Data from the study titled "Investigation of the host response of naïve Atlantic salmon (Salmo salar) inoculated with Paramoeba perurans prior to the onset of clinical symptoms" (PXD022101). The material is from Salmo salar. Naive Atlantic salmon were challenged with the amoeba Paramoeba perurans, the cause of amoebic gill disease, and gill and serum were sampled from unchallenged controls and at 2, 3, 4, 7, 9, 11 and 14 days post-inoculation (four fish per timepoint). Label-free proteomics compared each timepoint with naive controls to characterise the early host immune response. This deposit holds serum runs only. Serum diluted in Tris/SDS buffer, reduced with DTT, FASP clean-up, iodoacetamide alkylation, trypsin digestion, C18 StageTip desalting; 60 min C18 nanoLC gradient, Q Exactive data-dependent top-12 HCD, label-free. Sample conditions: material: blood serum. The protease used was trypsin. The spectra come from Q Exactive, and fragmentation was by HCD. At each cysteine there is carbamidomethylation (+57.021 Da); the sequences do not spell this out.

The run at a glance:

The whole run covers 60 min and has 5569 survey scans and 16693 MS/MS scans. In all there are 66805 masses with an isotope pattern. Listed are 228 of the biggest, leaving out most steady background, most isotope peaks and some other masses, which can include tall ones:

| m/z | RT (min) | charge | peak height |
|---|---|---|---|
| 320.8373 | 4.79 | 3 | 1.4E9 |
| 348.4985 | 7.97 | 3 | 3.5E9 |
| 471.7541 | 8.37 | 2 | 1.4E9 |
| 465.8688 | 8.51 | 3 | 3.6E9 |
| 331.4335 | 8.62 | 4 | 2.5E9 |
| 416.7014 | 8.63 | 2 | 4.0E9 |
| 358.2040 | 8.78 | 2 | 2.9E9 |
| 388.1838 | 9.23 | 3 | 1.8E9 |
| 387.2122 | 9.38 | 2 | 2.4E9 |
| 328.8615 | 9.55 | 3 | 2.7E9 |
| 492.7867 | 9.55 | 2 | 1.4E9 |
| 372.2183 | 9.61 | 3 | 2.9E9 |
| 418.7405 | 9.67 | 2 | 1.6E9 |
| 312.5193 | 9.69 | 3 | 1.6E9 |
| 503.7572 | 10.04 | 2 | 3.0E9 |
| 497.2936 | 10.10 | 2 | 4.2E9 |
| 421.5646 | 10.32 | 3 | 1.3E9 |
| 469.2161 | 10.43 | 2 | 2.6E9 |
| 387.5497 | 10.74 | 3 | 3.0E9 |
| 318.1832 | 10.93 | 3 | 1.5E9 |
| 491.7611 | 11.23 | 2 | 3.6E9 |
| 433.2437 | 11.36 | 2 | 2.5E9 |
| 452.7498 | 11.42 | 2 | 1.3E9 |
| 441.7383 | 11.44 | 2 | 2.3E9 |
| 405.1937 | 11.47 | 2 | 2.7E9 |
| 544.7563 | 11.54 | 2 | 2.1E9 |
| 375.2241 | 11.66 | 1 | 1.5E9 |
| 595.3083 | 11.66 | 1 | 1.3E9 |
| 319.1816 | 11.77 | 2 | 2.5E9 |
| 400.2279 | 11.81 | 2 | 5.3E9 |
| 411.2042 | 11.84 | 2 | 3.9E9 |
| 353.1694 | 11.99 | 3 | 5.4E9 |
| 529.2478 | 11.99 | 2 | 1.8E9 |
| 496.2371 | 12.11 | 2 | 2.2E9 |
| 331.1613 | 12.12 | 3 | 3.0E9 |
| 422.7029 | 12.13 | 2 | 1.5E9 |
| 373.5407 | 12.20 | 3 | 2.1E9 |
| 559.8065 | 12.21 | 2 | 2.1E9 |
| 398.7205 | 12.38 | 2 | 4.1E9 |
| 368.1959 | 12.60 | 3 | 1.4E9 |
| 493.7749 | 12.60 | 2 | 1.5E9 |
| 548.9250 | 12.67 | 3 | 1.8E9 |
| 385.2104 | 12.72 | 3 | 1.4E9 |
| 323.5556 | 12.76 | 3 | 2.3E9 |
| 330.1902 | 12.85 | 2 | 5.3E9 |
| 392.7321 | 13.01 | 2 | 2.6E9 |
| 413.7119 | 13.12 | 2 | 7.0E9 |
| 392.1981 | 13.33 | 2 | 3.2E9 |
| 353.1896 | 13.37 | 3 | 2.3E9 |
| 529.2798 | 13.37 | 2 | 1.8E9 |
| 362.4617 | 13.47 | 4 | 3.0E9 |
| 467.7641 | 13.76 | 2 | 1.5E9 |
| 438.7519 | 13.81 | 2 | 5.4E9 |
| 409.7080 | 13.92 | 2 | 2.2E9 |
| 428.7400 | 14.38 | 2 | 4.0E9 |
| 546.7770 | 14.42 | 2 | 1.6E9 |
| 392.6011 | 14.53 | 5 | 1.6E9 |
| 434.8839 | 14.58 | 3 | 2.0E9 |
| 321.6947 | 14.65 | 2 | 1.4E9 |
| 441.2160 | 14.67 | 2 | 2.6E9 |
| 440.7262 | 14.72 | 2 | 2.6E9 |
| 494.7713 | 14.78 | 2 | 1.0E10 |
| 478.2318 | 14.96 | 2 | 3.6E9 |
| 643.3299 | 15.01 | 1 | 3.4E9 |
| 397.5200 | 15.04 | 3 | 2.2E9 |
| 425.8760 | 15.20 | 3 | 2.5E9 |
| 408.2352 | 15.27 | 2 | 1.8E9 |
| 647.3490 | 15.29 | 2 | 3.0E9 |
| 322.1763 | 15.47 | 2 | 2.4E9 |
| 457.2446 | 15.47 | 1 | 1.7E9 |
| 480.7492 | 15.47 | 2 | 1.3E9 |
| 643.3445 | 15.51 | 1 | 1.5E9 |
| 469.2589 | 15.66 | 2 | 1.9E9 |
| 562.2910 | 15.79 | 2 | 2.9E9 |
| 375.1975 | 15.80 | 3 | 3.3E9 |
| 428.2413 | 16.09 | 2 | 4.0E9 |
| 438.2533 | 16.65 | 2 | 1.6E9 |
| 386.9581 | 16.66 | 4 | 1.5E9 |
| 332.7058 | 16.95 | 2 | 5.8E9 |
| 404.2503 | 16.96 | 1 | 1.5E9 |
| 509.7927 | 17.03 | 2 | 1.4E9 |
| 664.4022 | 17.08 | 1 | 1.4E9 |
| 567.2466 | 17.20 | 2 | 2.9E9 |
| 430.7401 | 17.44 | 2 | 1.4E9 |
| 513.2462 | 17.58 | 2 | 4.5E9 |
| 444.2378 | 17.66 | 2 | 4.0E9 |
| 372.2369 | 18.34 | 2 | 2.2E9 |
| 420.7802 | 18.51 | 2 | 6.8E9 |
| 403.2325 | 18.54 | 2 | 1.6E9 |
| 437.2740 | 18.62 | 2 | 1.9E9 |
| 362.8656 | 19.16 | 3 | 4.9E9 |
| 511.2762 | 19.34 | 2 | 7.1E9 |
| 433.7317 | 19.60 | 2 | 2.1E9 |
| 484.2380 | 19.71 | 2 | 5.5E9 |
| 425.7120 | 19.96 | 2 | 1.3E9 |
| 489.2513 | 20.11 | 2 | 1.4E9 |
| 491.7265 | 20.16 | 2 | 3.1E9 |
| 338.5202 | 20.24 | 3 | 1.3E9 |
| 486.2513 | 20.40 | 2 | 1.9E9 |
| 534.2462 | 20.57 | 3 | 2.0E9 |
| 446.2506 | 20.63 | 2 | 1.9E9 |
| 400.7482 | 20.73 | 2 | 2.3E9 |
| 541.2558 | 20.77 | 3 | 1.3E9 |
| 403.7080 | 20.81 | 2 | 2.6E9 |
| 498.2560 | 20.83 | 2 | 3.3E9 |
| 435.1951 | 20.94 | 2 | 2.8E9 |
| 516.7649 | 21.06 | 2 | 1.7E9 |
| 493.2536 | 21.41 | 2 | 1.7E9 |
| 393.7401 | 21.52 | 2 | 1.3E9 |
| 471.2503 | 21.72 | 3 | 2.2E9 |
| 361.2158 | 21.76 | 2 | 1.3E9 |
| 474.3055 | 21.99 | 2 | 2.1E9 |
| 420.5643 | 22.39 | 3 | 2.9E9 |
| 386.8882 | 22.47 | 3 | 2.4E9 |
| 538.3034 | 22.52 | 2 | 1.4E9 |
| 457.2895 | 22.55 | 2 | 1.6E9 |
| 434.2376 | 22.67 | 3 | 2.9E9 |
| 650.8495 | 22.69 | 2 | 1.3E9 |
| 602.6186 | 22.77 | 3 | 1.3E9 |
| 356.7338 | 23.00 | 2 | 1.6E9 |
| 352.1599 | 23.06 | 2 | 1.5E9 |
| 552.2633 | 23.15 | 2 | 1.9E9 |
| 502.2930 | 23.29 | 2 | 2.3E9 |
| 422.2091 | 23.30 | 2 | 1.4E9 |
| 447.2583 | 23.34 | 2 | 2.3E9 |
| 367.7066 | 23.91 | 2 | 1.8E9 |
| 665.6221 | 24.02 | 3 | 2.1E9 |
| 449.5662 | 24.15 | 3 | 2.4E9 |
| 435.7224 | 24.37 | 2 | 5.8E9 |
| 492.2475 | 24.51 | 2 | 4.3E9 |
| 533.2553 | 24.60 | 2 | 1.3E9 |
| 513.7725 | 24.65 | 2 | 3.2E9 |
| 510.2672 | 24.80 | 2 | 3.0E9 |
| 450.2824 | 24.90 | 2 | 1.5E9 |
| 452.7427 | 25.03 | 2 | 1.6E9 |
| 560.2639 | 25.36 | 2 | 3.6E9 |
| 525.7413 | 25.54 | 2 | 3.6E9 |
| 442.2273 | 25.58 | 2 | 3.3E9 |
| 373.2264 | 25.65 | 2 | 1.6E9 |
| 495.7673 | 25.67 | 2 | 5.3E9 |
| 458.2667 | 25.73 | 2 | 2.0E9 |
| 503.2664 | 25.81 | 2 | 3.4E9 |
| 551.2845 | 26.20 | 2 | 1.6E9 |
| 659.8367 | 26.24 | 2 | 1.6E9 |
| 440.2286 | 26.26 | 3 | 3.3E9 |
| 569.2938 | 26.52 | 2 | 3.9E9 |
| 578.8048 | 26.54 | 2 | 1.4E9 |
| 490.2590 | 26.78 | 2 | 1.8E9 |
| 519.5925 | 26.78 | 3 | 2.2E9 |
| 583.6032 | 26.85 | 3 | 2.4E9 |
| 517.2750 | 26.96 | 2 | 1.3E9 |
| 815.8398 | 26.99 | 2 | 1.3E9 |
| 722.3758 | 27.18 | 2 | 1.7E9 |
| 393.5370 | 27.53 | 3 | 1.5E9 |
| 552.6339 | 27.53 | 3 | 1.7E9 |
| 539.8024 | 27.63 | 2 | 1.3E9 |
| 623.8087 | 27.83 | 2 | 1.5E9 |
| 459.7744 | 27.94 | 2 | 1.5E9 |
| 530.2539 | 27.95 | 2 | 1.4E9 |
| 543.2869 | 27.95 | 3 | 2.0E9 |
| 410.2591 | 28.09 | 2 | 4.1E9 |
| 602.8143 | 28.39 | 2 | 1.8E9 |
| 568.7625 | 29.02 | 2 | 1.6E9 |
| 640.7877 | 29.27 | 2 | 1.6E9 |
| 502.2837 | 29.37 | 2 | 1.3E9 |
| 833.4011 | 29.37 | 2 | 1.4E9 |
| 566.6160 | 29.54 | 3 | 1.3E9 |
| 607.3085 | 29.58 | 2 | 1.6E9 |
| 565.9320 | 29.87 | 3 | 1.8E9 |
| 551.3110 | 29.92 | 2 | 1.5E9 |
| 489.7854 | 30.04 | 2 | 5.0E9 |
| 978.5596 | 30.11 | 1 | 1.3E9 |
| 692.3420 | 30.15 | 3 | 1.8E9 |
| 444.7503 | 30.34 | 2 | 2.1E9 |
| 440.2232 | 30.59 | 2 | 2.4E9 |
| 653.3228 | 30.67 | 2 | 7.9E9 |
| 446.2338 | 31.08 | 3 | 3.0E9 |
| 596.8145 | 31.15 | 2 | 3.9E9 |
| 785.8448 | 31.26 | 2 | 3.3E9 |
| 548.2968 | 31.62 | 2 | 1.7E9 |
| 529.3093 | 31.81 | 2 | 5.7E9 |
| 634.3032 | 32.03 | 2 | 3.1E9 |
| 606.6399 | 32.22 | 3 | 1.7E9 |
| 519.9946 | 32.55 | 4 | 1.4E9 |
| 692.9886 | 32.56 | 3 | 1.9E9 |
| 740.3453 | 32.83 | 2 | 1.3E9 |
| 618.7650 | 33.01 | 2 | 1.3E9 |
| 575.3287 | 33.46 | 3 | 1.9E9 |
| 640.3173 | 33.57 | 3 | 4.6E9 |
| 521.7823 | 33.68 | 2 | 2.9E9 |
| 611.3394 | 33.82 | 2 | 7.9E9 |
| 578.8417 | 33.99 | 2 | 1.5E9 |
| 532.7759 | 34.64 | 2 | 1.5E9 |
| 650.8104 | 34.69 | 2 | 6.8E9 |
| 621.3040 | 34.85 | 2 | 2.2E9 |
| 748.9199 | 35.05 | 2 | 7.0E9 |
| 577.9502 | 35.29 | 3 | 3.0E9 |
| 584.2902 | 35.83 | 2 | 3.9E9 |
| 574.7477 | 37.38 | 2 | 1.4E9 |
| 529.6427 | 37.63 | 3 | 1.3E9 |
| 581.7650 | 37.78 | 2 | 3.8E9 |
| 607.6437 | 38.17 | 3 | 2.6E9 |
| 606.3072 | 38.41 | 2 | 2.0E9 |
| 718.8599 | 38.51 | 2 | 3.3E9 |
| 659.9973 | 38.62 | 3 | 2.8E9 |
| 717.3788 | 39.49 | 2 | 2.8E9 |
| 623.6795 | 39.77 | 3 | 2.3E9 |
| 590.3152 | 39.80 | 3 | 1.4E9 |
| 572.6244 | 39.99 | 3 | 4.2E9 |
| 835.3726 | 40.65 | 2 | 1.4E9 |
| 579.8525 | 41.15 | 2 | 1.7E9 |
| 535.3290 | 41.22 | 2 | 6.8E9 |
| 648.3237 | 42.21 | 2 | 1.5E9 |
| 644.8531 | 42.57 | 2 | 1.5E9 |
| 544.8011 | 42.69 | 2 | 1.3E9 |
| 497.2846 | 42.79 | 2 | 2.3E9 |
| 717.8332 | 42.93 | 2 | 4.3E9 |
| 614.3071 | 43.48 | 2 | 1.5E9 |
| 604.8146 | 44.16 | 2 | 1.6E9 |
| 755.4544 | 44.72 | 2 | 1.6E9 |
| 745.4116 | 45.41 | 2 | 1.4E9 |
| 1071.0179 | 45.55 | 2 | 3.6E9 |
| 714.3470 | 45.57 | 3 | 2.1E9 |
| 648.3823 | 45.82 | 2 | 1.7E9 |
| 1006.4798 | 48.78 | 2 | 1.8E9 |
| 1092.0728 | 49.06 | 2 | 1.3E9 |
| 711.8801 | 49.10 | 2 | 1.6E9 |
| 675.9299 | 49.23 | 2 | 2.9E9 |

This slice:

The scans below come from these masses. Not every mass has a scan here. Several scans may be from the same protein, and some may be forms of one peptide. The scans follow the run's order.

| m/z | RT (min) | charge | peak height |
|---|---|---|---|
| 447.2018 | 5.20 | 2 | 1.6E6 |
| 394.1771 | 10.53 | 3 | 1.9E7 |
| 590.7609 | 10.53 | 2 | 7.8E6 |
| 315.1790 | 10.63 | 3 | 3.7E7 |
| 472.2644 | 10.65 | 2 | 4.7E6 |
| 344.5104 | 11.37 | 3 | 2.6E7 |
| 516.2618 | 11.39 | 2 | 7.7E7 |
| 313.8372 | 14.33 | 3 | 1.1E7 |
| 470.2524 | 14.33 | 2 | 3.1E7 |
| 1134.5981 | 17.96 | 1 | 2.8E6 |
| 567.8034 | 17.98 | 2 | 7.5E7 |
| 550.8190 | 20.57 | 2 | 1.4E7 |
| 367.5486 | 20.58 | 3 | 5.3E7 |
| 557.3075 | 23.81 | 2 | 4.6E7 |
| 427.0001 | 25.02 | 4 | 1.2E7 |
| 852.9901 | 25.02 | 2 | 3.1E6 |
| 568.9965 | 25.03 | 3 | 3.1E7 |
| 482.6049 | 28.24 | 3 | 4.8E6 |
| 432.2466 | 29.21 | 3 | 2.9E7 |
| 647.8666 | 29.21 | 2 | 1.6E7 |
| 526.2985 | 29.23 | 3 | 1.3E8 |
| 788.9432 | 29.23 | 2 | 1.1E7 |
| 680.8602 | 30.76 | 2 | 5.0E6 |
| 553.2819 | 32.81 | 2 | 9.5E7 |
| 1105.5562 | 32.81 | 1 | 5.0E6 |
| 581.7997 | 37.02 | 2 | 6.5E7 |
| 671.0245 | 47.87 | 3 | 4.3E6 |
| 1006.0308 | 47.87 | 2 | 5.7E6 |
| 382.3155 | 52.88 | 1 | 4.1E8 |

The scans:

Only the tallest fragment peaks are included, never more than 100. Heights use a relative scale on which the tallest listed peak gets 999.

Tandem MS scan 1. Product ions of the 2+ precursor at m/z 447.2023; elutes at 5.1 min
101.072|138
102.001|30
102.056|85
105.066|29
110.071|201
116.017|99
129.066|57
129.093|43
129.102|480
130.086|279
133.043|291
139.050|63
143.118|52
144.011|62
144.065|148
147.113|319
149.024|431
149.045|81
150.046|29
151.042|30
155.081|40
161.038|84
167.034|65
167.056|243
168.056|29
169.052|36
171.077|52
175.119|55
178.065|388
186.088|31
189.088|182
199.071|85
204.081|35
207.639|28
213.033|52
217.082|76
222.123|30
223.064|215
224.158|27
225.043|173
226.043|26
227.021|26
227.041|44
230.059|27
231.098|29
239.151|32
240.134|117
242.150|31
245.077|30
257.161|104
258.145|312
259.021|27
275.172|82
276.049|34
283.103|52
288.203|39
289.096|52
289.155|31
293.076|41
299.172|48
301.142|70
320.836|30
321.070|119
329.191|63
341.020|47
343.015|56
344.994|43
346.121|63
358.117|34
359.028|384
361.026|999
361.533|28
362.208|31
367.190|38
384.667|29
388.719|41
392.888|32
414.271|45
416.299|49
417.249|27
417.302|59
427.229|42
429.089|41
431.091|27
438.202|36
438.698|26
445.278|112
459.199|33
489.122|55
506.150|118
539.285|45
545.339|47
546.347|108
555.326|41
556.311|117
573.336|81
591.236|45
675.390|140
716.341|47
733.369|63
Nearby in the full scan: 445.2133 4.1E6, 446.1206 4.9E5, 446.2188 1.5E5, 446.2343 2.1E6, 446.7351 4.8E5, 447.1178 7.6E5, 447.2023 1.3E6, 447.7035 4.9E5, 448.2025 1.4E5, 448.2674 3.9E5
Leading candidate: CCQGIQK
Reliability: very high
Protein: Complement C3 (LOC106569365, A0A1S3LZ12)
Fragment annotation: y1-H2O at 129.10 | y1 at 147.11 | y2-NH3 at 258.15 | a1 at 133.04 | y1-NH3 at 130.09 | imm Q at 101.07 | b2 at 321.07 | b4 at 506.15 | y5-NH3 at 556.31 | y4 at 445.28 | y2-H2O at 257.16 | y2 at 275.17 | y5 at 573.34 | int. CQG at 346.12 | y6 at 733.37 | b4-NH3 at 489.12 | int. QGI at 299.17 | y6-NH3 at 716.34 | int. QGIQ at 427.23 | a2 at 293.08 | y6++ at 367.19 | parent-H2O++ at 438.20

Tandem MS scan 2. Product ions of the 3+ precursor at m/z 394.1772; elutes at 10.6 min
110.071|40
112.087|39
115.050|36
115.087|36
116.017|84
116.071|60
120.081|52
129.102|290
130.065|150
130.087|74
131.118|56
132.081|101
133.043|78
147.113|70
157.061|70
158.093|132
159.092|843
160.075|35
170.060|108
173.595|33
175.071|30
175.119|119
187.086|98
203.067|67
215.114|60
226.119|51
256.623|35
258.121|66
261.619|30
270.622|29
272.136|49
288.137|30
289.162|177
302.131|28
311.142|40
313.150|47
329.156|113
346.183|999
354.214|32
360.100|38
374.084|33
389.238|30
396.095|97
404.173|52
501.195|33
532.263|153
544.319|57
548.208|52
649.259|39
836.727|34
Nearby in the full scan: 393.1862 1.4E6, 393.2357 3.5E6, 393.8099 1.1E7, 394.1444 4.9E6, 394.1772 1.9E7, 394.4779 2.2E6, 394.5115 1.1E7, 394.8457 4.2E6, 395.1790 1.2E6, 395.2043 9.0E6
Leading candidate: SDKGCTWGGGR
Reliability: very high
Protein: Complement C3 (LOC106569365, A0A1S3LZ12)
Fragment annotation: y4 at 346.18 | imm W at 159.09 | y3 at 289.16 | y5 at 532.26 | y1-NH3 at 158.09 | y1 at 175.12 | y4-NH3 at 329.16 | imm C(cam) at 133.04 | b2 at 203.07 | y5-NH3++ at 258.12 | y2-NH3 at 215.11 | b5 at 548.21 | y3-NH3 at 272.14 | b3-H2O at 313.15 | imm R-NH3 at 112.09 | b6 at 649.26 | int. GG at 115.05 | y4++ at 173.60 | a2 at 175.07

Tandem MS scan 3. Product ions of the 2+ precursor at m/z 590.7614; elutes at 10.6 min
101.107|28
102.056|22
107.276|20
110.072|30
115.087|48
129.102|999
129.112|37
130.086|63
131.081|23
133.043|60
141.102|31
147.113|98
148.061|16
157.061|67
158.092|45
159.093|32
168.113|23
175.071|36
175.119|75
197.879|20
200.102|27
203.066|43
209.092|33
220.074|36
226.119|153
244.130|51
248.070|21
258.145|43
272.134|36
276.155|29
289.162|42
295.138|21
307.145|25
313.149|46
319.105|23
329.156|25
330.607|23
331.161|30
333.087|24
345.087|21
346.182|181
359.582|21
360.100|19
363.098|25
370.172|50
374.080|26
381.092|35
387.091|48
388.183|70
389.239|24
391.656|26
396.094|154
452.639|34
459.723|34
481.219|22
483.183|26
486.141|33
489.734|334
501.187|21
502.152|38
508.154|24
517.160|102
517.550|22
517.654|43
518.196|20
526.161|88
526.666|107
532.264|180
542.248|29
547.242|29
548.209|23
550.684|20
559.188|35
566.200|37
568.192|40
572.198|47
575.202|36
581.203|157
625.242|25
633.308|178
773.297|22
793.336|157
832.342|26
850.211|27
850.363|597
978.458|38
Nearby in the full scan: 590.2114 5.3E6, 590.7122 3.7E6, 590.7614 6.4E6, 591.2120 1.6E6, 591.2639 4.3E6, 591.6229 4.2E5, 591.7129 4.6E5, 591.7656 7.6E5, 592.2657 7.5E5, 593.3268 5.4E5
Same neutral mass as scan 2, in a different charge state and at about the same time. The peaks in common include scan 2's b2, b5, y1, y3, y4 and y5.
Leading candidate: SDKGCTWGGGR
Reliability: very high
Protein: Complement C3 (LOC106569365, A0A1S3LZ12)
Fragment annotation: y8 at 850.36 | y9++ at 489.73 | y4 at 346.18 | y5 at 532.26 | y6 at 633.31 | y7 at 793.34 | y1 at 175.12 | b4 at 388.18 | imm C(cam) at 133.04 | b4-H2O at 370.17 | b3-H2O at 313.15 | y1-NH3 at 158.09 | b2 at 203.07 | y3 at 289.16 | y9 at 978.46 | imm R at 129.11 | y3-NH3 at 272.13 | a2 at 175.07 | imm W at 159.09 | b3 at 331.16 | y10++ at 547.24 | imm K at 101.11 | y8-H2O at 832.34 | y4-NH3 at 329.16 | int. GCT at 319.11 | b5 at 548.21 | y9-NH3++ at 481.22

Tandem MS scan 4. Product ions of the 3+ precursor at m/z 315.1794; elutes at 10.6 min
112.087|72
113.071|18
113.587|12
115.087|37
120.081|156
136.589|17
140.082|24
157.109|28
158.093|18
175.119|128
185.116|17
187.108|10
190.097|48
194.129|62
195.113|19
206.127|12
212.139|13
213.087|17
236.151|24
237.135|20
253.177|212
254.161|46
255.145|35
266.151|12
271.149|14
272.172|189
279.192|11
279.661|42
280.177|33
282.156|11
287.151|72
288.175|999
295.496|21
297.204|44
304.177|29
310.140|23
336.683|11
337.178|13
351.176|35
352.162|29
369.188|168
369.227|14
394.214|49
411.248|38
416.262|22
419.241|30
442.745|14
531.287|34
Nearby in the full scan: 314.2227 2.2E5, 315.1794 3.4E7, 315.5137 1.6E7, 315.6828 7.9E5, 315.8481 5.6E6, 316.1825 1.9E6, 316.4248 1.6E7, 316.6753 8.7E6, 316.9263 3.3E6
Leading candidate: RPDFRPR
Reliability: very high
Protein: Complement C3 (LOC106569365, A0A1S3LZ12)
Fragment annotation: y4++ at 288.18 | y2 at 272.17 | b3 at 369.19 | imm F at 120.08 | y1 at 175.12 | imm R-NH3 at 112.09 | y6++ at 394.21 | b2 at 254.16 | y4-NH3++ at 279.66 | y3-NH3 at 411.25 | y2-NH3 at 255.15 | b3-H2O at 351.18 | b3-NH3 at 352.16 | int. FR at 304.18 | y1-H2O at 157.11 | b2-H2O at 236.15 | b2-NH3 at 237.14 | y1-NH3 at 158.09 | y2++ at 136.59 | int. PD at 213.09 | y5-NH3++ at 337.18 | y3-NH3++ at 206.13 | b5++ at 336.68

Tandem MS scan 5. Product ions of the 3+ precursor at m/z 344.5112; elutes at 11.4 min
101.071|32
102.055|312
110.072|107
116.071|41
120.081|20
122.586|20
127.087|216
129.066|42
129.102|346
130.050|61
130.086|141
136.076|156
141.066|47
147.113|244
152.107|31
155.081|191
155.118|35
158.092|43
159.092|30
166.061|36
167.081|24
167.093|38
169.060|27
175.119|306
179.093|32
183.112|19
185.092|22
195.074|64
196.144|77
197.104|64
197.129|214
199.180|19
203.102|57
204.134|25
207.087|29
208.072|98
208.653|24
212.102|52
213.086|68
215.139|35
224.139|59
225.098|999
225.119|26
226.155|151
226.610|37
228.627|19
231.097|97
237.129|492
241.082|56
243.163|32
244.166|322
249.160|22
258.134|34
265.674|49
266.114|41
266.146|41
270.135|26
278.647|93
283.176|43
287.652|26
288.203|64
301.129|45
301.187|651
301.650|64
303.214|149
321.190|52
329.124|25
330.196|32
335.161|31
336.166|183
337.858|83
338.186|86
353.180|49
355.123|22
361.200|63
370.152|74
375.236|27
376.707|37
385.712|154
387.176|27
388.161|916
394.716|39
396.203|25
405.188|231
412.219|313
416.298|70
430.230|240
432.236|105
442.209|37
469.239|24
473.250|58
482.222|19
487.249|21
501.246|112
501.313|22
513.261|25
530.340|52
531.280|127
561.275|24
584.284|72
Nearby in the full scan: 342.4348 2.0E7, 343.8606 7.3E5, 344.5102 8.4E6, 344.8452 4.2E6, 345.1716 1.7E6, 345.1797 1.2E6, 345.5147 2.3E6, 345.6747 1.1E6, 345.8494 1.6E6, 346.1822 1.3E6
Leading candidate: SHYITEGPK
Reliability: very high
Protein: Complement C3 (LOC106569365, A0A1S3LZ12)
Fragment annotation: b2 at 225.10 | b3 at 388.16 | y3 at 301.19 | y1-H2O at 129.10 | y2 at 244.17 | y4-H2O at 412.22 | imm E at 102.06 | y1 at 147.11 | y4 at 430.23 | int. GP-CO at 127.09 | int. IT-H2O at 197.13 | int. GP at 155.08 | imm Y at 136.08 | y2-H2O at 226.16 | y1-NH3 at 130.09 | y5 at 531.28 | b4 at 501.25 | imm H at 110.07 | int. TE at 231.10 | b3-H2O at 370.15 | b5-H2O at 584.28 | int. TE-H2O at 213.09 | a2 at 197.10 | b5++ at 301.65 | a4 at 473.25 | int. TE-CO at 203.10 | int. HY at 301.13 | y3-H2O at 283.18 | int. IT at 215.14 | b2-H2O at 207.09 | y2++ at 122.59

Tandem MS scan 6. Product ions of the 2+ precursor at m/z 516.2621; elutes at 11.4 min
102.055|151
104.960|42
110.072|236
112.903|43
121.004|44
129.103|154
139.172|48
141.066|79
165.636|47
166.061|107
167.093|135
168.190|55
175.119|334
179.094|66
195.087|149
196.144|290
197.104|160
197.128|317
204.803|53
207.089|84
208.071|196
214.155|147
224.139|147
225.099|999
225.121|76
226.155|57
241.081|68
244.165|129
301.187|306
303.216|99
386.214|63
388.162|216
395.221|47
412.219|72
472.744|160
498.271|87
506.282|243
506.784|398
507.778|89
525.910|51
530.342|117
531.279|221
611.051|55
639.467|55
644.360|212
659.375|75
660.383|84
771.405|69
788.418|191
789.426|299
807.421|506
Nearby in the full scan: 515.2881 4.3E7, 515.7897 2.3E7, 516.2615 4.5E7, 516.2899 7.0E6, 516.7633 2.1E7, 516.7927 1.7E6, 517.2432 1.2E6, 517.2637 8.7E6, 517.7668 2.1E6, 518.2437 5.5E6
Same neutral mass as scan 5, at another charge and at about the same time. Recurring here: that scan's b2, b3, y2, y3 and y5.
Leading candidate: SHYITEGPK
Reliability: very high
Protein: Complement C3 (LOC106569365, A0A1S3LZ12)
Fragment annotation: b2 at 225.10 | y7 at 807.42 | y3 at 301.19 | y7-H2O at 789.43 | imm H at 110.07 | y5 at 531.28 | b3 at 388.16 | y6 at 644.36 | y8++ at 472.74 | a2 at 197.10 | y1-H2O at 129.10 | imm E at 102.06 | y2 at 244.17 | b2-H2O at 207.09 | y4-H2O at 412.22 | y2-H2O at 226.16

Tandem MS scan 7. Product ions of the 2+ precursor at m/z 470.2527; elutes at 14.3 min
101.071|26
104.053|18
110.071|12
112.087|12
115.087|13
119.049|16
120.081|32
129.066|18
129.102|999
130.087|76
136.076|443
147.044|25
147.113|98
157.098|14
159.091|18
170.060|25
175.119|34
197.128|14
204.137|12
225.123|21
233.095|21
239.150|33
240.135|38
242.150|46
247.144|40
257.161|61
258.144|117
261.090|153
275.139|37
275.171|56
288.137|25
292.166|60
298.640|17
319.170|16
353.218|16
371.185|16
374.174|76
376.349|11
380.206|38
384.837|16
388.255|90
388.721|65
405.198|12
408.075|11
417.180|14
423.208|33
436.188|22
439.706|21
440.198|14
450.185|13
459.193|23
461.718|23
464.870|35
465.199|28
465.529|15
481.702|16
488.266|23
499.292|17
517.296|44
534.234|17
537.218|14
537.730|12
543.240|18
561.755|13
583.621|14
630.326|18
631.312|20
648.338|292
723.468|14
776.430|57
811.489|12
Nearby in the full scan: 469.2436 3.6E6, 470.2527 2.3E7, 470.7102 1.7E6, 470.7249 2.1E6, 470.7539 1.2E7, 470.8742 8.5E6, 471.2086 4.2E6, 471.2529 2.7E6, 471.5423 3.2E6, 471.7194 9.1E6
Leading candidate: YKMEIQK
Reliability: very high
Protein: Complement C3 (LOC106569365, A0A1S3LZ12)
Fragment annotation: y1-H2O at 129.10 | imm Y at 136.08 | y5 at 648.34 | int. ME at 261.09 | y2-NH3 at 258.14 | y1 at 147.11 | y3 at 388.26 | int. MEI at 374.17 | y1-NH3 at 130.09 | y6++ at 388.72 | y2-H2O at 257.16 | b2 at 292.17 | y6 at 776.43 | y2 at 275.17 | int. IQ at 242.15 | y4 at 517.30 | y6-NH3++ at 380.21 | b2-NH3 at 275.14 | b3 at 423.21 | imm Q at 101.07 | int. ME-CO at 233.10 | y5-NH3 at 631.31 | imm M at 104.05 | y5-H2O at 630.33 | b4-H2O at 534.23 | y4-H2O at 499.29 | b3-H2O at 405.20

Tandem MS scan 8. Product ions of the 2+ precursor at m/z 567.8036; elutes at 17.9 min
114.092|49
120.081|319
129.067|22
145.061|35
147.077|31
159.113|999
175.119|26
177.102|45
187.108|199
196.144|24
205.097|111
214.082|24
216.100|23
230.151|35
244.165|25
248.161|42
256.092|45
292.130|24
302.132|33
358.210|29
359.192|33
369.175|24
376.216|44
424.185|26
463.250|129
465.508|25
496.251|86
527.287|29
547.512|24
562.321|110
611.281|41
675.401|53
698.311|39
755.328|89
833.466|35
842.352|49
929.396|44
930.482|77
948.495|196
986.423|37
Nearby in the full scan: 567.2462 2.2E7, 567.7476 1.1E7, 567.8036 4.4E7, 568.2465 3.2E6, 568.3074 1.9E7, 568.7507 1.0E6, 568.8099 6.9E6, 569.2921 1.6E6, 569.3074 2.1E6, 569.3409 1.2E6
Leading candidate: SVDGTIVSQTK
Reliability: very high
Protein: Complement C3 (LOC106569365, A0A1S3LZ12)
Fragment annotation: a2 at 159.11 | b2 at 187.11 | y9 at 948.50 | y4 at 463.25 | y5 at 562.32 | y9-H2O at 930.48 | y6 at 675.40 | y3 at 376.22 | y2 at 248.16 | y2-H2O at 230.15 | y8 at 833.47 | b3 at 302.13 | y3-NH3 at 359.19 | y3-H2O at 358.21
Probably co-isolated: FGSSGSDSSFR/2 at m/z 567.25, with y1 at 175.12 | b2 at 205.10 | b3 at 292.13 | y4 at 496.25 | y5 at 611.28 | y6 at 698.31 | y7 at 755.33 | y9 at 929.40

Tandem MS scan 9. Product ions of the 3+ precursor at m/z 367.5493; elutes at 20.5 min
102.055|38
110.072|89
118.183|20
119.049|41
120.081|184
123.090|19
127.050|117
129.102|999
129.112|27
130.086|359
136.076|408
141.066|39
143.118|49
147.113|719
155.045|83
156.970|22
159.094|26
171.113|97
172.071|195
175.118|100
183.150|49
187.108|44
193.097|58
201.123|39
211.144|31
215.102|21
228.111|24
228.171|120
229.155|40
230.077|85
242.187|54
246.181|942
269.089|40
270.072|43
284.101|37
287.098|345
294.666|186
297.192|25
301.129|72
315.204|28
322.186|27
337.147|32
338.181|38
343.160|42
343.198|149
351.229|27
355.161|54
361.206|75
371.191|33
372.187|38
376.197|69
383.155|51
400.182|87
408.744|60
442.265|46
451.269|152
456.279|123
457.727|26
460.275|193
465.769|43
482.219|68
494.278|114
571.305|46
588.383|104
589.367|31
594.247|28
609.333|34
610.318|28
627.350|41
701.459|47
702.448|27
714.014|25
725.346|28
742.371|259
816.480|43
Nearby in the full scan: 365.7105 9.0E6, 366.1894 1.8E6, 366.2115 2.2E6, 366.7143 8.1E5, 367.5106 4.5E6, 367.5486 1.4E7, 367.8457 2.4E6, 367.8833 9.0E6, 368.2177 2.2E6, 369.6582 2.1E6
Leading candidate: LGNDLKVDVK
Reliability: very high
Protein: Complement C3 (LOC106569365, A0A1S3LZ12)
Fragment annotation: y1-H2O at 129.10 | y2 at 246.18 | y1 at 147.11 | y1-NH3 at 130.09 | int. GND at 287.10 | y4 at 460.28 | y3-H2O at 343.20 | int. DLKV at 456.28 | y2-H2O at 228.17 | y9++ at 494.28 | y5 at 588.38 | b2 at 171.11 | b4 at 400.18 | y3 at 361.21 | y7++ at 408.74 | b4-NH3 at 383.16 | a2 at 143.12 | y6 at 701.46 | y4-H2O at 442.27 | y7 at 816.48 | y8++ at 465.77 | int. NDL at 343.16 | y2-NH3 at 229.16 | a4 at 372.19 | y6++ at 351.23

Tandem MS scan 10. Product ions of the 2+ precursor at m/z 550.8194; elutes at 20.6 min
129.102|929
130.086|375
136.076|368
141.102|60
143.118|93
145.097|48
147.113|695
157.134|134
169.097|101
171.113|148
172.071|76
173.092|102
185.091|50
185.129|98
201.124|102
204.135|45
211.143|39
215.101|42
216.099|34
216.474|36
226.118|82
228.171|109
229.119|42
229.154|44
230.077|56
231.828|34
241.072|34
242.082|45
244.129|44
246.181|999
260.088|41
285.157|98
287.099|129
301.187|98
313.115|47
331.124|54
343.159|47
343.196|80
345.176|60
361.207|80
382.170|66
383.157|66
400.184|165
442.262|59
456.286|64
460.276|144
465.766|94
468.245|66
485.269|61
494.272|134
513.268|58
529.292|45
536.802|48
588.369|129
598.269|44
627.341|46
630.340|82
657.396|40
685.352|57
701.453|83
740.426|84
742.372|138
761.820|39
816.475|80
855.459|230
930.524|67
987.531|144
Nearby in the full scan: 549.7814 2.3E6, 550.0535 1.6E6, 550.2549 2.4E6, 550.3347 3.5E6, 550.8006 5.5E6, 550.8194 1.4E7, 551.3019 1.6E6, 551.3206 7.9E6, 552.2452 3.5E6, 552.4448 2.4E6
Same neutral mass as scan 9, at another charge and at about the same time. The peaks in common include that scan's y2, y3, y4, y5, y6, y7, y8++ and y9++.
Leading candidate: LGNDLKVDVK
Reliability: very high
Protein: Complement C3 (LOC106569365, A0A1S3LZ12)
Fragment annotation: y2 at 246.18 | y1-H2O at 129.10 | y1 at 147.11 | y1-NH3 at 130.09 | b8 at 855.46 | b4 at 400.18 | b2 at 171.11 | y4 at 460.28 | y9 at 987.53 | y9++ at 494.27 | int. GND at 287.10 | y5 at 588.37 | y2-H2O at 228.17 | int. DL-CO at 201.12 | b3 at 285.16 | y8++ at 465.77 | a2 at 143.12 | b7 at 740.43 | y6 at 701.45 | y3-H2O at 343.20 | y3 at 361.21 | y7 at 816.48 | int. GN at 172.07 | y8 at 930.52 | b4-H2O at 382.17 | b4-NH3 at 383.16 | y9-H2O++ at 485.27 | y4-H2O at 442.26 | b5 at 513.27 | int. ND at 230.08 | int. NDL at 343.16 | y2-NH3 at 229.15 | int. DL at 229.12 | int. VD at 215.10

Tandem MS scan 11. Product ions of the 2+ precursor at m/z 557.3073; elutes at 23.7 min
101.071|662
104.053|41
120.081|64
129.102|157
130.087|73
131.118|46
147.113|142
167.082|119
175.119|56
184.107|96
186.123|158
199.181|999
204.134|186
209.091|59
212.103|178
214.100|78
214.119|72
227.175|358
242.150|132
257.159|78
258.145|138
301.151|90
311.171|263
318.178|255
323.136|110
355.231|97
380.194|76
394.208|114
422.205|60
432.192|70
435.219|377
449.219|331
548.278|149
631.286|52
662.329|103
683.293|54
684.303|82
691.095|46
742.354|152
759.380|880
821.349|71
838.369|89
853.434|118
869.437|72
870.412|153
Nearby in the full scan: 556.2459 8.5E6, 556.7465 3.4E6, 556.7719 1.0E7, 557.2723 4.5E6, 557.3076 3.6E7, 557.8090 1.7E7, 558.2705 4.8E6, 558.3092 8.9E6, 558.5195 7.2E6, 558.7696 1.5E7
Leading candidate: LLQPNVMNGK
Reliability: very high
Protein: Complement C3 (LOC106569365, A0A1S3LZ12)
Fragment annotation: a2 at 199.18 | y7 at 759.38 | imm Q at 101.07 | b2 at 227.18 | y4 at 449.22 | int. PNV at 311.17 | y3 at 318.18 | y2 at 204.13 | int. PN at 212.10 | y2-H2O at 186.12 | y1-H2O at 129.10 | y8-NH3 at 870.41 | y7-NH3 at 742.35 | y5 at 548.28 | y1 at 147.11 | int. LQ at 242.15 | y6 at 662.33 | b3 at 355.23 | int. PN-CO at 184.11 | y3-NH3 at 301.15 | y7++ at 380.19 | y1-NH3 at 130.09 | int. NV at 214.12 | y4-NH3 at 432.19 | imm M at 104.05

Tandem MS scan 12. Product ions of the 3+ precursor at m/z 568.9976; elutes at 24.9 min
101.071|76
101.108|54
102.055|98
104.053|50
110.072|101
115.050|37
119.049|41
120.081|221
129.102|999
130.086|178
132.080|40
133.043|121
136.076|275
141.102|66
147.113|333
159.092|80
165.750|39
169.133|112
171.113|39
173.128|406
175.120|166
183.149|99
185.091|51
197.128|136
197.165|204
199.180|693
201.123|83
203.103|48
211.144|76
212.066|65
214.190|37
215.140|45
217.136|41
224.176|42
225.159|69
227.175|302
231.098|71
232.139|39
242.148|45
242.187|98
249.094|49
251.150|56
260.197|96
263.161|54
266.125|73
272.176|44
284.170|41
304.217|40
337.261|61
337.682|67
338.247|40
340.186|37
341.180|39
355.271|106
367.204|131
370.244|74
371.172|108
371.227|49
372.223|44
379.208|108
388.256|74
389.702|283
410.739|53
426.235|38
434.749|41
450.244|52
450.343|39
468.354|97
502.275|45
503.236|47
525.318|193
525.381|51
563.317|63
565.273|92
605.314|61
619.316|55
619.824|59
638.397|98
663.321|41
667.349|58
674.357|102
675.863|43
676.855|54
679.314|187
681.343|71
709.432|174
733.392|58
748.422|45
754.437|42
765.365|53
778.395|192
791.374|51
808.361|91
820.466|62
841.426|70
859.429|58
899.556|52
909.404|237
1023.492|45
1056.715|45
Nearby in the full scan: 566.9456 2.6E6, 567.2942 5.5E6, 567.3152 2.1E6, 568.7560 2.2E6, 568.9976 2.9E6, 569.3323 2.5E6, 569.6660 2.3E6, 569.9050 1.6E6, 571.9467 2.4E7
Leading candidate: KLILGDNNQALHQLK
Reliability: very high
Protein: Complement C3 (LOC106569365, A0A1S3LZ12)
Fragment annotation: y1-H2O at 129.10 | y1 at 147.11 | y4 at 525.32 | y1-NH3 at 130.09 | y6 at 709.43 | b3-H2O++ at 169.13 | b3 at 355.27 | imm H at 110.07 | y5 at 638.40 | b2 at 242.19 | b4 at 468.35 | y2 at 260.20 | imm Q at 101.07 | y3 at 388.26 | y3-H2O at 370.24 | b2-NH3 at 225.16 | parent-NH3+++ at 563.32 | y7-NH3 at 820.47 | b3-H2O at 337.26 | y11++ iso1 at 619.82 | y12-NH3++ at 667.35 | y11++ at 619.32 | a1 at 101.11 | y4++ at 263.16 | y7-NH3++ at 410.74 | int. QALH at 450.24 | b5 at 525.38 | y3-NH3 at 371.23 | y12++ at 675.86 | b2-H2O at 224.18 | b7 at 754.44 | b8++ at 434.75 | b3-NH3 at 338.25 | b4-H2O at 450.34 | b8-NH3++ at 426.24 | a2 at 214.19
Probably co-isolated: LLTENGEFGR/2 at m/z 568.29, with y1 at 175.12 | b2 at 227.18 | y2 at 232.14 | y3 at 379.21 | y5 at 565.27 | y6 at 679.31 | y7 at 808.36 | y8 at 909.40

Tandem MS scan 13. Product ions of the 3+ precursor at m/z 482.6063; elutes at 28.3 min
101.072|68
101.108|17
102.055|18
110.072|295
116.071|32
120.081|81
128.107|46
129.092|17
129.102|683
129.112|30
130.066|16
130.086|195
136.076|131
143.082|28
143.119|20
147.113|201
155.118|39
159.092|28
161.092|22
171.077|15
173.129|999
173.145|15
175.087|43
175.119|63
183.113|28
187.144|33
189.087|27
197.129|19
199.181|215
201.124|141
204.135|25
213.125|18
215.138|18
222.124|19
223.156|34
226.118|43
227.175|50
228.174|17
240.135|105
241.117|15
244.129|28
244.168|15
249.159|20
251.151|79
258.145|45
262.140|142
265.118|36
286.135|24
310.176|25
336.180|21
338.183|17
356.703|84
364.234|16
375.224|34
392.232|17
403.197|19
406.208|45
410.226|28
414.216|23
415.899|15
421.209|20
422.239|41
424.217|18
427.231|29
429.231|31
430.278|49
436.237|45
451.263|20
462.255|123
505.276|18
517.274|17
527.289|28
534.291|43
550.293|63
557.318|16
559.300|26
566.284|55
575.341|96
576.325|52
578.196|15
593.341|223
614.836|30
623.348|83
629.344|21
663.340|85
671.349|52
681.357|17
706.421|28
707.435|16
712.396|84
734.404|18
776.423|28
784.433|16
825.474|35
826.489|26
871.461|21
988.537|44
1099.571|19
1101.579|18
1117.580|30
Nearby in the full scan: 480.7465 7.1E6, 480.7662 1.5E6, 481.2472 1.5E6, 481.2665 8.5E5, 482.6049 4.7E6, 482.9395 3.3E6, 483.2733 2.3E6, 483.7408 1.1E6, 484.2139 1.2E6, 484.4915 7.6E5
Leading candidate: TVKEYIHLSLDK
Reliability: very high
Protein: Complement C3 (LOC106569365, A0A1S3LZ12)
Fragment annotation: a2 at 173.13 | y1-H2O at 129.10 | imm H at 110.07 | y1 at 147.11 | y1-NH3 at 130.09 | y2 at 262.14 | b2 at 201.12 | imm Y at 136.08 | y4 at 462.26 | int. KE-H2O at 240.14 | y5 at 575.34 | y6++ at 356.70 | y6 at 712.40 | y10++ at 623.35 | int. IH at 251.15 | y9-H2O++ at 550.29 | int. KE at 258.15 | b7++ at 436.24 | y8 at 988.54 | int. KEYI at 534.29 | y7 at 825.47 | y3 at 375.22 | int. IH-CO at 223.16 | int. LSLD at 429.23 | y9 at 1117.58 | y10-NH3++ at 614.84 | b7-H2O++ at 427.23 | y2-H2O at 244.13 | b9-H2O++ at 527.29 | b2-H2O at 183.11 | y9++ at 559.30 | int. YIH at 414.22 | b7 at 871.46 | int. KEY at 421.21 | int. IHLS at 451.26 | int. KEY-H2O at 403.20 | y9-H2O at 1099.57 | b6 at 734.40 | imm E at 102.06 | imm K at 101.11 | int. HLS at 338.18 | int. IHL at 364.23 | y10+++ at 415.90

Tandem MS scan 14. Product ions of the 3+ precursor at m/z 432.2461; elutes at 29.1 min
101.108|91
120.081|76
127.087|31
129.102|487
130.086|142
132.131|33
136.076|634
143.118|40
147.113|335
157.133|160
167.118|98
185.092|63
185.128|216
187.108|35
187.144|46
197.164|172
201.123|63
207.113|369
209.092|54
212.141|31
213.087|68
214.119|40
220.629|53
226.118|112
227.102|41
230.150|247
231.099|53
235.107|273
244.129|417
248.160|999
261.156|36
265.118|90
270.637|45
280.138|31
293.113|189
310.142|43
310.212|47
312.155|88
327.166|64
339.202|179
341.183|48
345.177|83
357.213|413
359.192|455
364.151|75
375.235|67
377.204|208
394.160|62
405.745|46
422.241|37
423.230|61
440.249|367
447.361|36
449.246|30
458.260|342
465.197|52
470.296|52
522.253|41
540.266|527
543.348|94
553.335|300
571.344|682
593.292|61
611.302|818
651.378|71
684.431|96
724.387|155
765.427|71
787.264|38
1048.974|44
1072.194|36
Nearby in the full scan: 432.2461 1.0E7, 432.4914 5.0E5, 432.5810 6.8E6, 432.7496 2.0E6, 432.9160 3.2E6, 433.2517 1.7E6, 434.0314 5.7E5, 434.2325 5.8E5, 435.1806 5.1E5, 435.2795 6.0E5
Leading candidate: KDITLLAYETK
Reliability: very high
Protein: Complement C3 (LOC106569365, A0A1S3LZ12)
Fragment annotation: y2 at 248.16 | y5 at 611.30 | b5 at 571.34 | imm Y at 136.08 | y4 at 540.27 | y1-H2O at 129.10 | y3-H2O at 359.19 | b2 at 244.13 | b3 at 357.21 | int. AY-CO at 207.11 | b4-H2O at 440.25 | b4 at 458.26 | y1 at 147.11 | b5-H2O at 553.34 | int. AY at 235.11 | y2-H2O at 230.15 | int. LA at 185.13 | y3 at 377.20 | int. YE at 293.11 | b3-H2O at 339.20 | int. LA-CO at 157.13 | y6 at 724.39 | y1-NH3 at 130.09 | b2-H2O at 226.12 | b6 at 684.43 | a5 at 543.35 | a1 at 101.11 | int. YE-CO at 265.12 | int. AYE at 364.15 | int. ET-H2O at 213.09 | int. YET at 394.16 | y5-H2O at 593.29 | int. ET at 231.10 | b4-H2O++ at 220.63 | int. AYET at 465.20 | y4++ at 270.64 | b2-NH3 at 227.10 | y4-H2O at 522.25

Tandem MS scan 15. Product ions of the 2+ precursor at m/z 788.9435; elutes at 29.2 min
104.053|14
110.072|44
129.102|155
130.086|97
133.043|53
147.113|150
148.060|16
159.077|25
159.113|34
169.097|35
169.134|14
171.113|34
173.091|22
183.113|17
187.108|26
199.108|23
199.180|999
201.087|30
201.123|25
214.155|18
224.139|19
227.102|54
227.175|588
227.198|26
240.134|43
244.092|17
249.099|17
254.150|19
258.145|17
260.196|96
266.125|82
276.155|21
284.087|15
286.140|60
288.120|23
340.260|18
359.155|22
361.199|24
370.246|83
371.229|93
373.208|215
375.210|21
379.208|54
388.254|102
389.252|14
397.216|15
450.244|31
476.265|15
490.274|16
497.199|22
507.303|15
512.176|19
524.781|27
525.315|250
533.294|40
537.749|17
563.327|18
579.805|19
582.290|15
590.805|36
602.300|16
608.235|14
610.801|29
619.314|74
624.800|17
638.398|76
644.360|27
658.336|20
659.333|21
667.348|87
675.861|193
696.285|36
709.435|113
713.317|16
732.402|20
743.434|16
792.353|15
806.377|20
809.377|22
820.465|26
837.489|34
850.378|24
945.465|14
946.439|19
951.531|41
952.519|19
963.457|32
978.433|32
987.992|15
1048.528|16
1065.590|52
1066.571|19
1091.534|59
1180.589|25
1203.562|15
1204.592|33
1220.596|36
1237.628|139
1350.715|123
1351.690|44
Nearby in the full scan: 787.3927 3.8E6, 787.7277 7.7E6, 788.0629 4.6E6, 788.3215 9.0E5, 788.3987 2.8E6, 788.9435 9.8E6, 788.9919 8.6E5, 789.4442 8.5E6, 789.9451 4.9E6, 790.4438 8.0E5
Against scan 12, this peptide measures about 128.10 Da lighter. The peaks in common include scan 12's y1, y2, y3, y4, y5, y6, y11++ and y12++. Moved by the same mass: that scan's b3 to 227.18 (b2 here), b4 to 340.26 (b3 here).
Leading candidate: LILGDNNQALHQLK
Reliability: very high
Protein: Complement C3 (LOC106569365, A0A1S3LZ12)
Fragment annotation: a2 at 199.18 | b2 at 227.18 | y4 at 525.32 | y12++ at 675.86 | y1-H2O at 129.10 | y1 at 147.11 | y11 at 1237.63 | y12 at 1350.72 | y6 at 709.44 | y3 at 388.25 | y1-NH3 at 130.09 | y2 at 260.20 | y3-NH3 at 371.23 | y12-NH3++ at 667.35 | y3-H2O at 370.25 | int. HQ at 266.13 | y5 at 638.40 | y11++ at 619.31 | int. LGD at 286.14 | int. LHQ at 379.21 | y9 at 1065.59 | imm H at 110.07 | y8 at 951.53 | y9++ at 533.29 | y11-NH3 at 1220.60 | y10++ at 590.81 | int. LG at 171.11 | y7 at 837.49 | int. QALH at 450.24 | y11-NH3++ at 610.80 | y9-NH3++ at 524.78 | y7-NH3 at 820.47 | y13++ at 732.40 | b3 at 340.26 | y10-NH3++ at 582.29 | y8++ at 476.27 | y4-H2O at 507.30
Probably co-isolated: VSAEALKTEDLCGNEVATVPEK/3 at m/z 787.39, with b2 at 187.11 | b3 at 258.15 | y2 at 276.16 | y3 at 373.21 | y6 at 644.36 | y7 at 743.43 | y11 at 1203.56

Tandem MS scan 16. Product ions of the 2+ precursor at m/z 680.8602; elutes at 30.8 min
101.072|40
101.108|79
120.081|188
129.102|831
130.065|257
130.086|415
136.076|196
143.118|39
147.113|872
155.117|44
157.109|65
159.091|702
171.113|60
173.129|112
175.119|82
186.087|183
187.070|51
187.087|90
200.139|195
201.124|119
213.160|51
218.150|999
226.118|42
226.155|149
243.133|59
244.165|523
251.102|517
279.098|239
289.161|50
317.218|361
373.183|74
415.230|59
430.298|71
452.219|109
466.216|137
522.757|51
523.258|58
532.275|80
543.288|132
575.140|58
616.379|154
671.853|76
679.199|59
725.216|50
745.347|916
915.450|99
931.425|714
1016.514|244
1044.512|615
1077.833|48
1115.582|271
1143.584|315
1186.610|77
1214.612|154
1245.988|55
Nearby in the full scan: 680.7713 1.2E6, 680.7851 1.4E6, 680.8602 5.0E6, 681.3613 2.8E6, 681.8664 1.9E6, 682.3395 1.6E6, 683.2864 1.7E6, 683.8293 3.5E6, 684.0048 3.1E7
Leading candidate: RSEAVSDWLVAK
Reliability: high
Protein: Complement C3 (LOC106569365, A0A1S3LZ12)
Fragment annotation: y2 at 218.15 | b7 at 745.35 | y1 at 147.11 | y1-H2O at 129.10 | b8 at 931.43 | imm W at 159.09 | b9 at 1044.51 | y1-NH3 at 130.09 | y3 at 317.22 | b10 at 1143.58 | a10 at 1115.58 | a9 at 1016.51 | y2-H2O at 200.14 | y5 at 616.38 | b11 at 1214.61 | b8++ at 466.22 | b5 at 543.29 | y2-NH3 at 201.12 | imm K at 101.11 | y11-H2O at 1186.61 | parent-H2O++ at 671.85 | b3 at 373.18 | y4 at 430.30 | int. AV at 171.11 | b9++ iso1 at 523.26 | int. LV at 213.16 | b9++ at 522.76 | int. AV-CO at 143.12

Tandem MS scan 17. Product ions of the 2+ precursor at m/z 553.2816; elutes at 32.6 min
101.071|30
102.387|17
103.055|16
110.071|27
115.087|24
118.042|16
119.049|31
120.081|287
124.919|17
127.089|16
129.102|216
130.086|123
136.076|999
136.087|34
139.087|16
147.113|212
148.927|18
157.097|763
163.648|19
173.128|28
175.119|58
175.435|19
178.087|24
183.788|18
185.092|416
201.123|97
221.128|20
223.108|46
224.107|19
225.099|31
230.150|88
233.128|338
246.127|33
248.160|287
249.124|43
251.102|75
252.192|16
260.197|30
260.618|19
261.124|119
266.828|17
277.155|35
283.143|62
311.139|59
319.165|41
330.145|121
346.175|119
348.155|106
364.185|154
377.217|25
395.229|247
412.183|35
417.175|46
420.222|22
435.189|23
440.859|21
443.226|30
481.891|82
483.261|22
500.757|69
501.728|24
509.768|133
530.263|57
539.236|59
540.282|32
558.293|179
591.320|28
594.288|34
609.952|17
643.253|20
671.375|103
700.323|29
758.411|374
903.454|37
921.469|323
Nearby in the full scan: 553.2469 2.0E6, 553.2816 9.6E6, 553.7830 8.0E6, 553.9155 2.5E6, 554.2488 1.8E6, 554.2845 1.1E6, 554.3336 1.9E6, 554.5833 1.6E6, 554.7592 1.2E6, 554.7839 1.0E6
Leading candidate: SPYSIYFTK
Reliability: very high
Protein: Complement C3 (LOC106569365, A0A1S3LZ12)
Fragment annotation: imm Y at 136.08 | a2 at 157.10 | b2 at 185.09 | y6 at 758.41 | int. PY-CO at 233.13 | y7 at 921.47 | imm F at 120.08 | y2 at 248.16 | y3 at 395.23 | y1-H2O at 129.10 | y1 at 147.11 | y4 at 558.29 | int. YSI at 364.19 | y8++ at 509.77 | y1-NH3 at 130.09 | b3-H2O at 330.15 | int. PY at 261.12 | int. YSI-H2O at 346.18 | b3 at 348.16 | y5 at 671.38 | int. SI at 201.12 | y2-H2O at 230.15 | int. YS at 251.10 | y8-H2O++ at 500.76 | int. YF-CO at 283.14 | int. YF at 311.14 | b5-H2O at 530.26 | b4-H2O at 417.18 | int. YS-CO at 223.11 | int. FT at 249.12 | y7-H2O at 903.45 | int. YFT at 412.18 | int. IY at 277.16 | y4-H2O at 540.28 | int. SI-CO at 173.13 | y3-H2O at 377.22 | b4 at 435.19 | int. FT-CO at 221.13

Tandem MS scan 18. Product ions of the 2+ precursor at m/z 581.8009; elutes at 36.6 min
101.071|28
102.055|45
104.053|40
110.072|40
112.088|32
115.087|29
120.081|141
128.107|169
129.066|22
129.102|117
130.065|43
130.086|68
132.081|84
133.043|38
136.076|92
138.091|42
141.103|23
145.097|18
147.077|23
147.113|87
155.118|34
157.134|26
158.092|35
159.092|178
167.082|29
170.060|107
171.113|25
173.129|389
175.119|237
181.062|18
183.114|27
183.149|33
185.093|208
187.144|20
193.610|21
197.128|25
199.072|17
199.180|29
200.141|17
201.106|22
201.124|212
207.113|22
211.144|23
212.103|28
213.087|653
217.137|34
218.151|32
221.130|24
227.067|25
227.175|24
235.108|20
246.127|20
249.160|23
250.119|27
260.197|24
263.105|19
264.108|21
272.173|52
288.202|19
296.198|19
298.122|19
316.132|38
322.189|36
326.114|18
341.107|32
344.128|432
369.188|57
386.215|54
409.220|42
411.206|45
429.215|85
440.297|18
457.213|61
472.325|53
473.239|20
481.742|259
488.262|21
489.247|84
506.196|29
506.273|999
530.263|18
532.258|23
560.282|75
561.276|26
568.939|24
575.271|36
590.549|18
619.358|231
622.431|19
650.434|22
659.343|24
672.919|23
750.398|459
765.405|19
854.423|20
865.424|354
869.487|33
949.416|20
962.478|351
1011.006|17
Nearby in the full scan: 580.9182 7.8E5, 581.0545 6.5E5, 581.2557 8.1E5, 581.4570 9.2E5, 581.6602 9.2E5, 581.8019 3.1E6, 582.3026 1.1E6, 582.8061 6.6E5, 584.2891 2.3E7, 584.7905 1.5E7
Leading candidate: VTPDMLPSFR
Reliability: very high
Protein: Complement C3 (LOC106569365, A0A1S3LZ12)
Fragment annotation: y4 at 506.27 | int. PD at 213.09 | y6 at 750.40 | int. PDM at 344.13 | a2 at 173.13 | y7 at 865.42 | y8 at 962.48 | y8++ at 481.74 | y1 at 175.12 | y5 at 619.36 | b2 at 201.12 | int. PS at 185.09 | imm F at 120.08 | int. MLPS at 429.22 | y4-NH3 at 489.25 | int. PDML at 457.21 | y3 at 409.22 | imm M at 104.05 | y2 at 322.19 | y1-NH3 at 158.09 | int. LP-CO at 183.15 | imm R-NH3 at 112.09 | int. PS-H2O at 167.08 | b2-H2O at 183.11 | int. LP at 211.14 | int. SF-CO at 207.11 | y4-H2O at 488.26 | int. SF at 235.11

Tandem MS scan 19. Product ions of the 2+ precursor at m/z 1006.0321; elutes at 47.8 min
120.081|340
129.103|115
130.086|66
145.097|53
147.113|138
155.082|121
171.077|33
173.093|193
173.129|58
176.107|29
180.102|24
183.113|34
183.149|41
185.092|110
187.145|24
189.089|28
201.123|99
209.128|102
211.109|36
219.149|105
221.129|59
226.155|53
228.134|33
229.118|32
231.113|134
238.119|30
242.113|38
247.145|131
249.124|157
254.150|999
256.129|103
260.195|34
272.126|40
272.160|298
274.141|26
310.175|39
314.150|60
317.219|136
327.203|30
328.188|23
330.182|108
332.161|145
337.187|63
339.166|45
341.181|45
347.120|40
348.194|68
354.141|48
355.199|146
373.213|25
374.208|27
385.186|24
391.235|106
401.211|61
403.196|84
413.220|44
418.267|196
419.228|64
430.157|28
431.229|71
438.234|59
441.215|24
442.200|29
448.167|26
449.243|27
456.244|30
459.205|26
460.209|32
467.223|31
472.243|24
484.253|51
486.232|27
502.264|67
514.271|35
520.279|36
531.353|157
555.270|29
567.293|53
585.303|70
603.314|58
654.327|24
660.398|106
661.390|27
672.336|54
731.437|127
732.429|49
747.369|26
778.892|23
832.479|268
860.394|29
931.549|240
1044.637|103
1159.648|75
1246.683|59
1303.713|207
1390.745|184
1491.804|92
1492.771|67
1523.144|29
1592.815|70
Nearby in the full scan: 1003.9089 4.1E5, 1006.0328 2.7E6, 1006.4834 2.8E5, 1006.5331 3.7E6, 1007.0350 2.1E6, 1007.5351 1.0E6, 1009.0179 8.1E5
Leading candidate: ATVFTTSGSDIVTAELTGIK
Reliability: very high
Protein: Complement C3 (LOC106569365, A0A1S3LZ12)
Fragment annotation: b3-H2O at 254.15 | imm F at 120.08 | b3 at 272.16 | y8 at 832.48 | y9 at 931.55 | y13 at 1303.71 | y4 at 418.27 | b2 at 173.09 | y14 at 1390.75 | int. FT at 249.12 | y5 at 531.35 | y1 at 147.11 | y3 at 317.22 | int. FT-H2O at 231.11 | int. VF at 247.15 | y7 at 731.44 | b2-H2O at 155.08 | y1-H2O at 129.10 | int. TVF-H2O at 330.18 | a4 at 391.24 | y6 at 660.40 | int. VF-CO at 219.15 | y10 at 1044.64 | int. TV at 201.12 | y15 at 1491.80 | y11 at 1159.65 | y16 at 1592.82 | int. TVF at 348.19 | b5-H2O at 502.26 | y1-NH3 at 130.09 | b4 at 419.23 | b4-H2O at 401.21 | int. FT-CO at 221.13 | y12 at 1246.68 | int. TV-CO at 173.13 | b6-H2O at 603.31 | a2 at 145.10 | int. SGSD at 347.12 | b5 at 520.28 | y2 at 260.20 | int. TV-H2O at 183.11 | int. TS-H2O at 171.08 | int. DI at 229.12 | int. TS at 189.09 | int. TVFT at 449.24 | b8-H2O at 747.37 | int. DIV at 328.19

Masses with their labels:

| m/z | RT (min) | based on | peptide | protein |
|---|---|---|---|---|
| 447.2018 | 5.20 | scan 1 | CCQGIQK | Complement C3 (A0A1S3LZ12) |
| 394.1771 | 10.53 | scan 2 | SDKGCTWGGGR | Complement C3 (A0A1S3LZ12) |
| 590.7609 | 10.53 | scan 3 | SDKGCTWGGGR | Complement C3 (A0A1S3LZ12) |
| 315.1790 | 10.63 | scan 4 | RPDFRPR | Complement C3 (A0A1S3LZ12) |
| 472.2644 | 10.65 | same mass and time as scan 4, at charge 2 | RPDFRPR | Complement C3 (A0A1S3LZ12) |
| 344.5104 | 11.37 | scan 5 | SHYITEGPK | Complement C3 (A0A1S3LZ12) |
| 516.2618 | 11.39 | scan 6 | SHYITEGPK | Complement C3 (A0A1S3LZ12) |
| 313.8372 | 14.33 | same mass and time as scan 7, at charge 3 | YKMEIQK | Complement C3 (A0A1S3LZ12) |
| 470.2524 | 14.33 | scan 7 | YKMEIQK | Complement C3 (A0A1S3LZ12) |
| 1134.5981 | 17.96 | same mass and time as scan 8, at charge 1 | SVDGTIVSQTK | Complement C3 (A0A1S3LZ12) |
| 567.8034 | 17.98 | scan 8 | SVDGTIVSQTK | Complement C3 (A0A1S3LZ12) |
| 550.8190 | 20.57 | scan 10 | LGNDLKVDVK | Complement C3 (A0A1S3LZ12) |
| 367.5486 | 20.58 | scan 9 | LGNDLKVDVK | Complement C3 (A0A1S3LZ12) |
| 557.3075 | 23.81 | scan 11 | LLQPNVMNGK | Complement C3 (A0A1S3LZ12) |
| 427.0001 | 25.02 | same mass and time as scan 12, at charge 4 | KLILGDNNQALHQLK | Complement C3 (A0A1S3LZ12) |
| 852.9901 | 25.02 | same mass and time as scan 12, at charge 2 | KLILGDNNQALHQLK | Complement C3 (A0A1S3LZ12) |
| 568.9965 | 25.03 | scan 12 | KLILGDNNQALHQLK | Complement C3 (A0A1S3LZ12) |
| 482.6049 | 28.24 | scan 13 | TVKEYIHLSLDK | Complement C3 (A0A1S3LZ12) |
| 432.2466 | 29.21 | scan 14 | KDITLLAYETK | Complement C3 (A0A1S3LZ12) |
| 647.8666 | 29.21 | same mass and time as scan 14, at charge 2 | KDITLLAYETK | Complement C3 (A0A1S3LZ12) |
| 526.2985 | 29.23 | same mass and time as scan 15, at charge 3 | LILGDNNQALHQLK | Complement C3 (A0A1S3LZ12) |
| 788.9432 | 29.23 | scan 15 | LILGDNNQALHQLK | Complement C3 (A0A1S3LZ12) |
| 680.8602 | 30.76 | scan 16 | RSEAVSDWLVAK | Complement C3 (A0A1S3LZ12) |
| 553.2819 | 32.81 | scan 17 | SPYSIYFTK | Complement C3 (A0A1S3LZ12) |
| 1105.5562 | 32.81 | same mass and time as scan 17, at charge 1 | SPYSIYFTK | Complement C3 (A0A1S3LZ12) |
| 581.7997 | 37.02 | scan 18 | VTPDMLPSFR | Complement C3 (A0A1S3LZ12) |
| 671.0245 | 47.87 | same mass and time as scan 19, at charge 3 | ATVFTTSGSDIVTAELTGIK | Complement C3 (A0A1S3LZ12) |
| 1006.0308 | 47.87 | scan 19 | ATVFTTSGSDIVTAELTGIK | Complement C3 (A0A1S3LZ12) |
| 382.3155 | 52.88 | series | likely a PEG-type polymer or detergent, in a series 44.026 Da apart in neutral mass | - |

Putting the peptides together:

- Scans 1, 2, 3, 4, 5, 6, 7, 8, 9, 10, 11, 12, 13, 14, 15, 16, 17, 18 and 19: 16 peptides of Complement C3 (LOC106569365, A0A1S3LZ12). These scans cover residues 69-83, 162-172, 322-341, 345-353, 431-453, 512-521, 562-568, 613-623, 701-709, 717-723, 933-942, 1230-1241, 1550-1556 and 1560-1569 of its 1642 residues.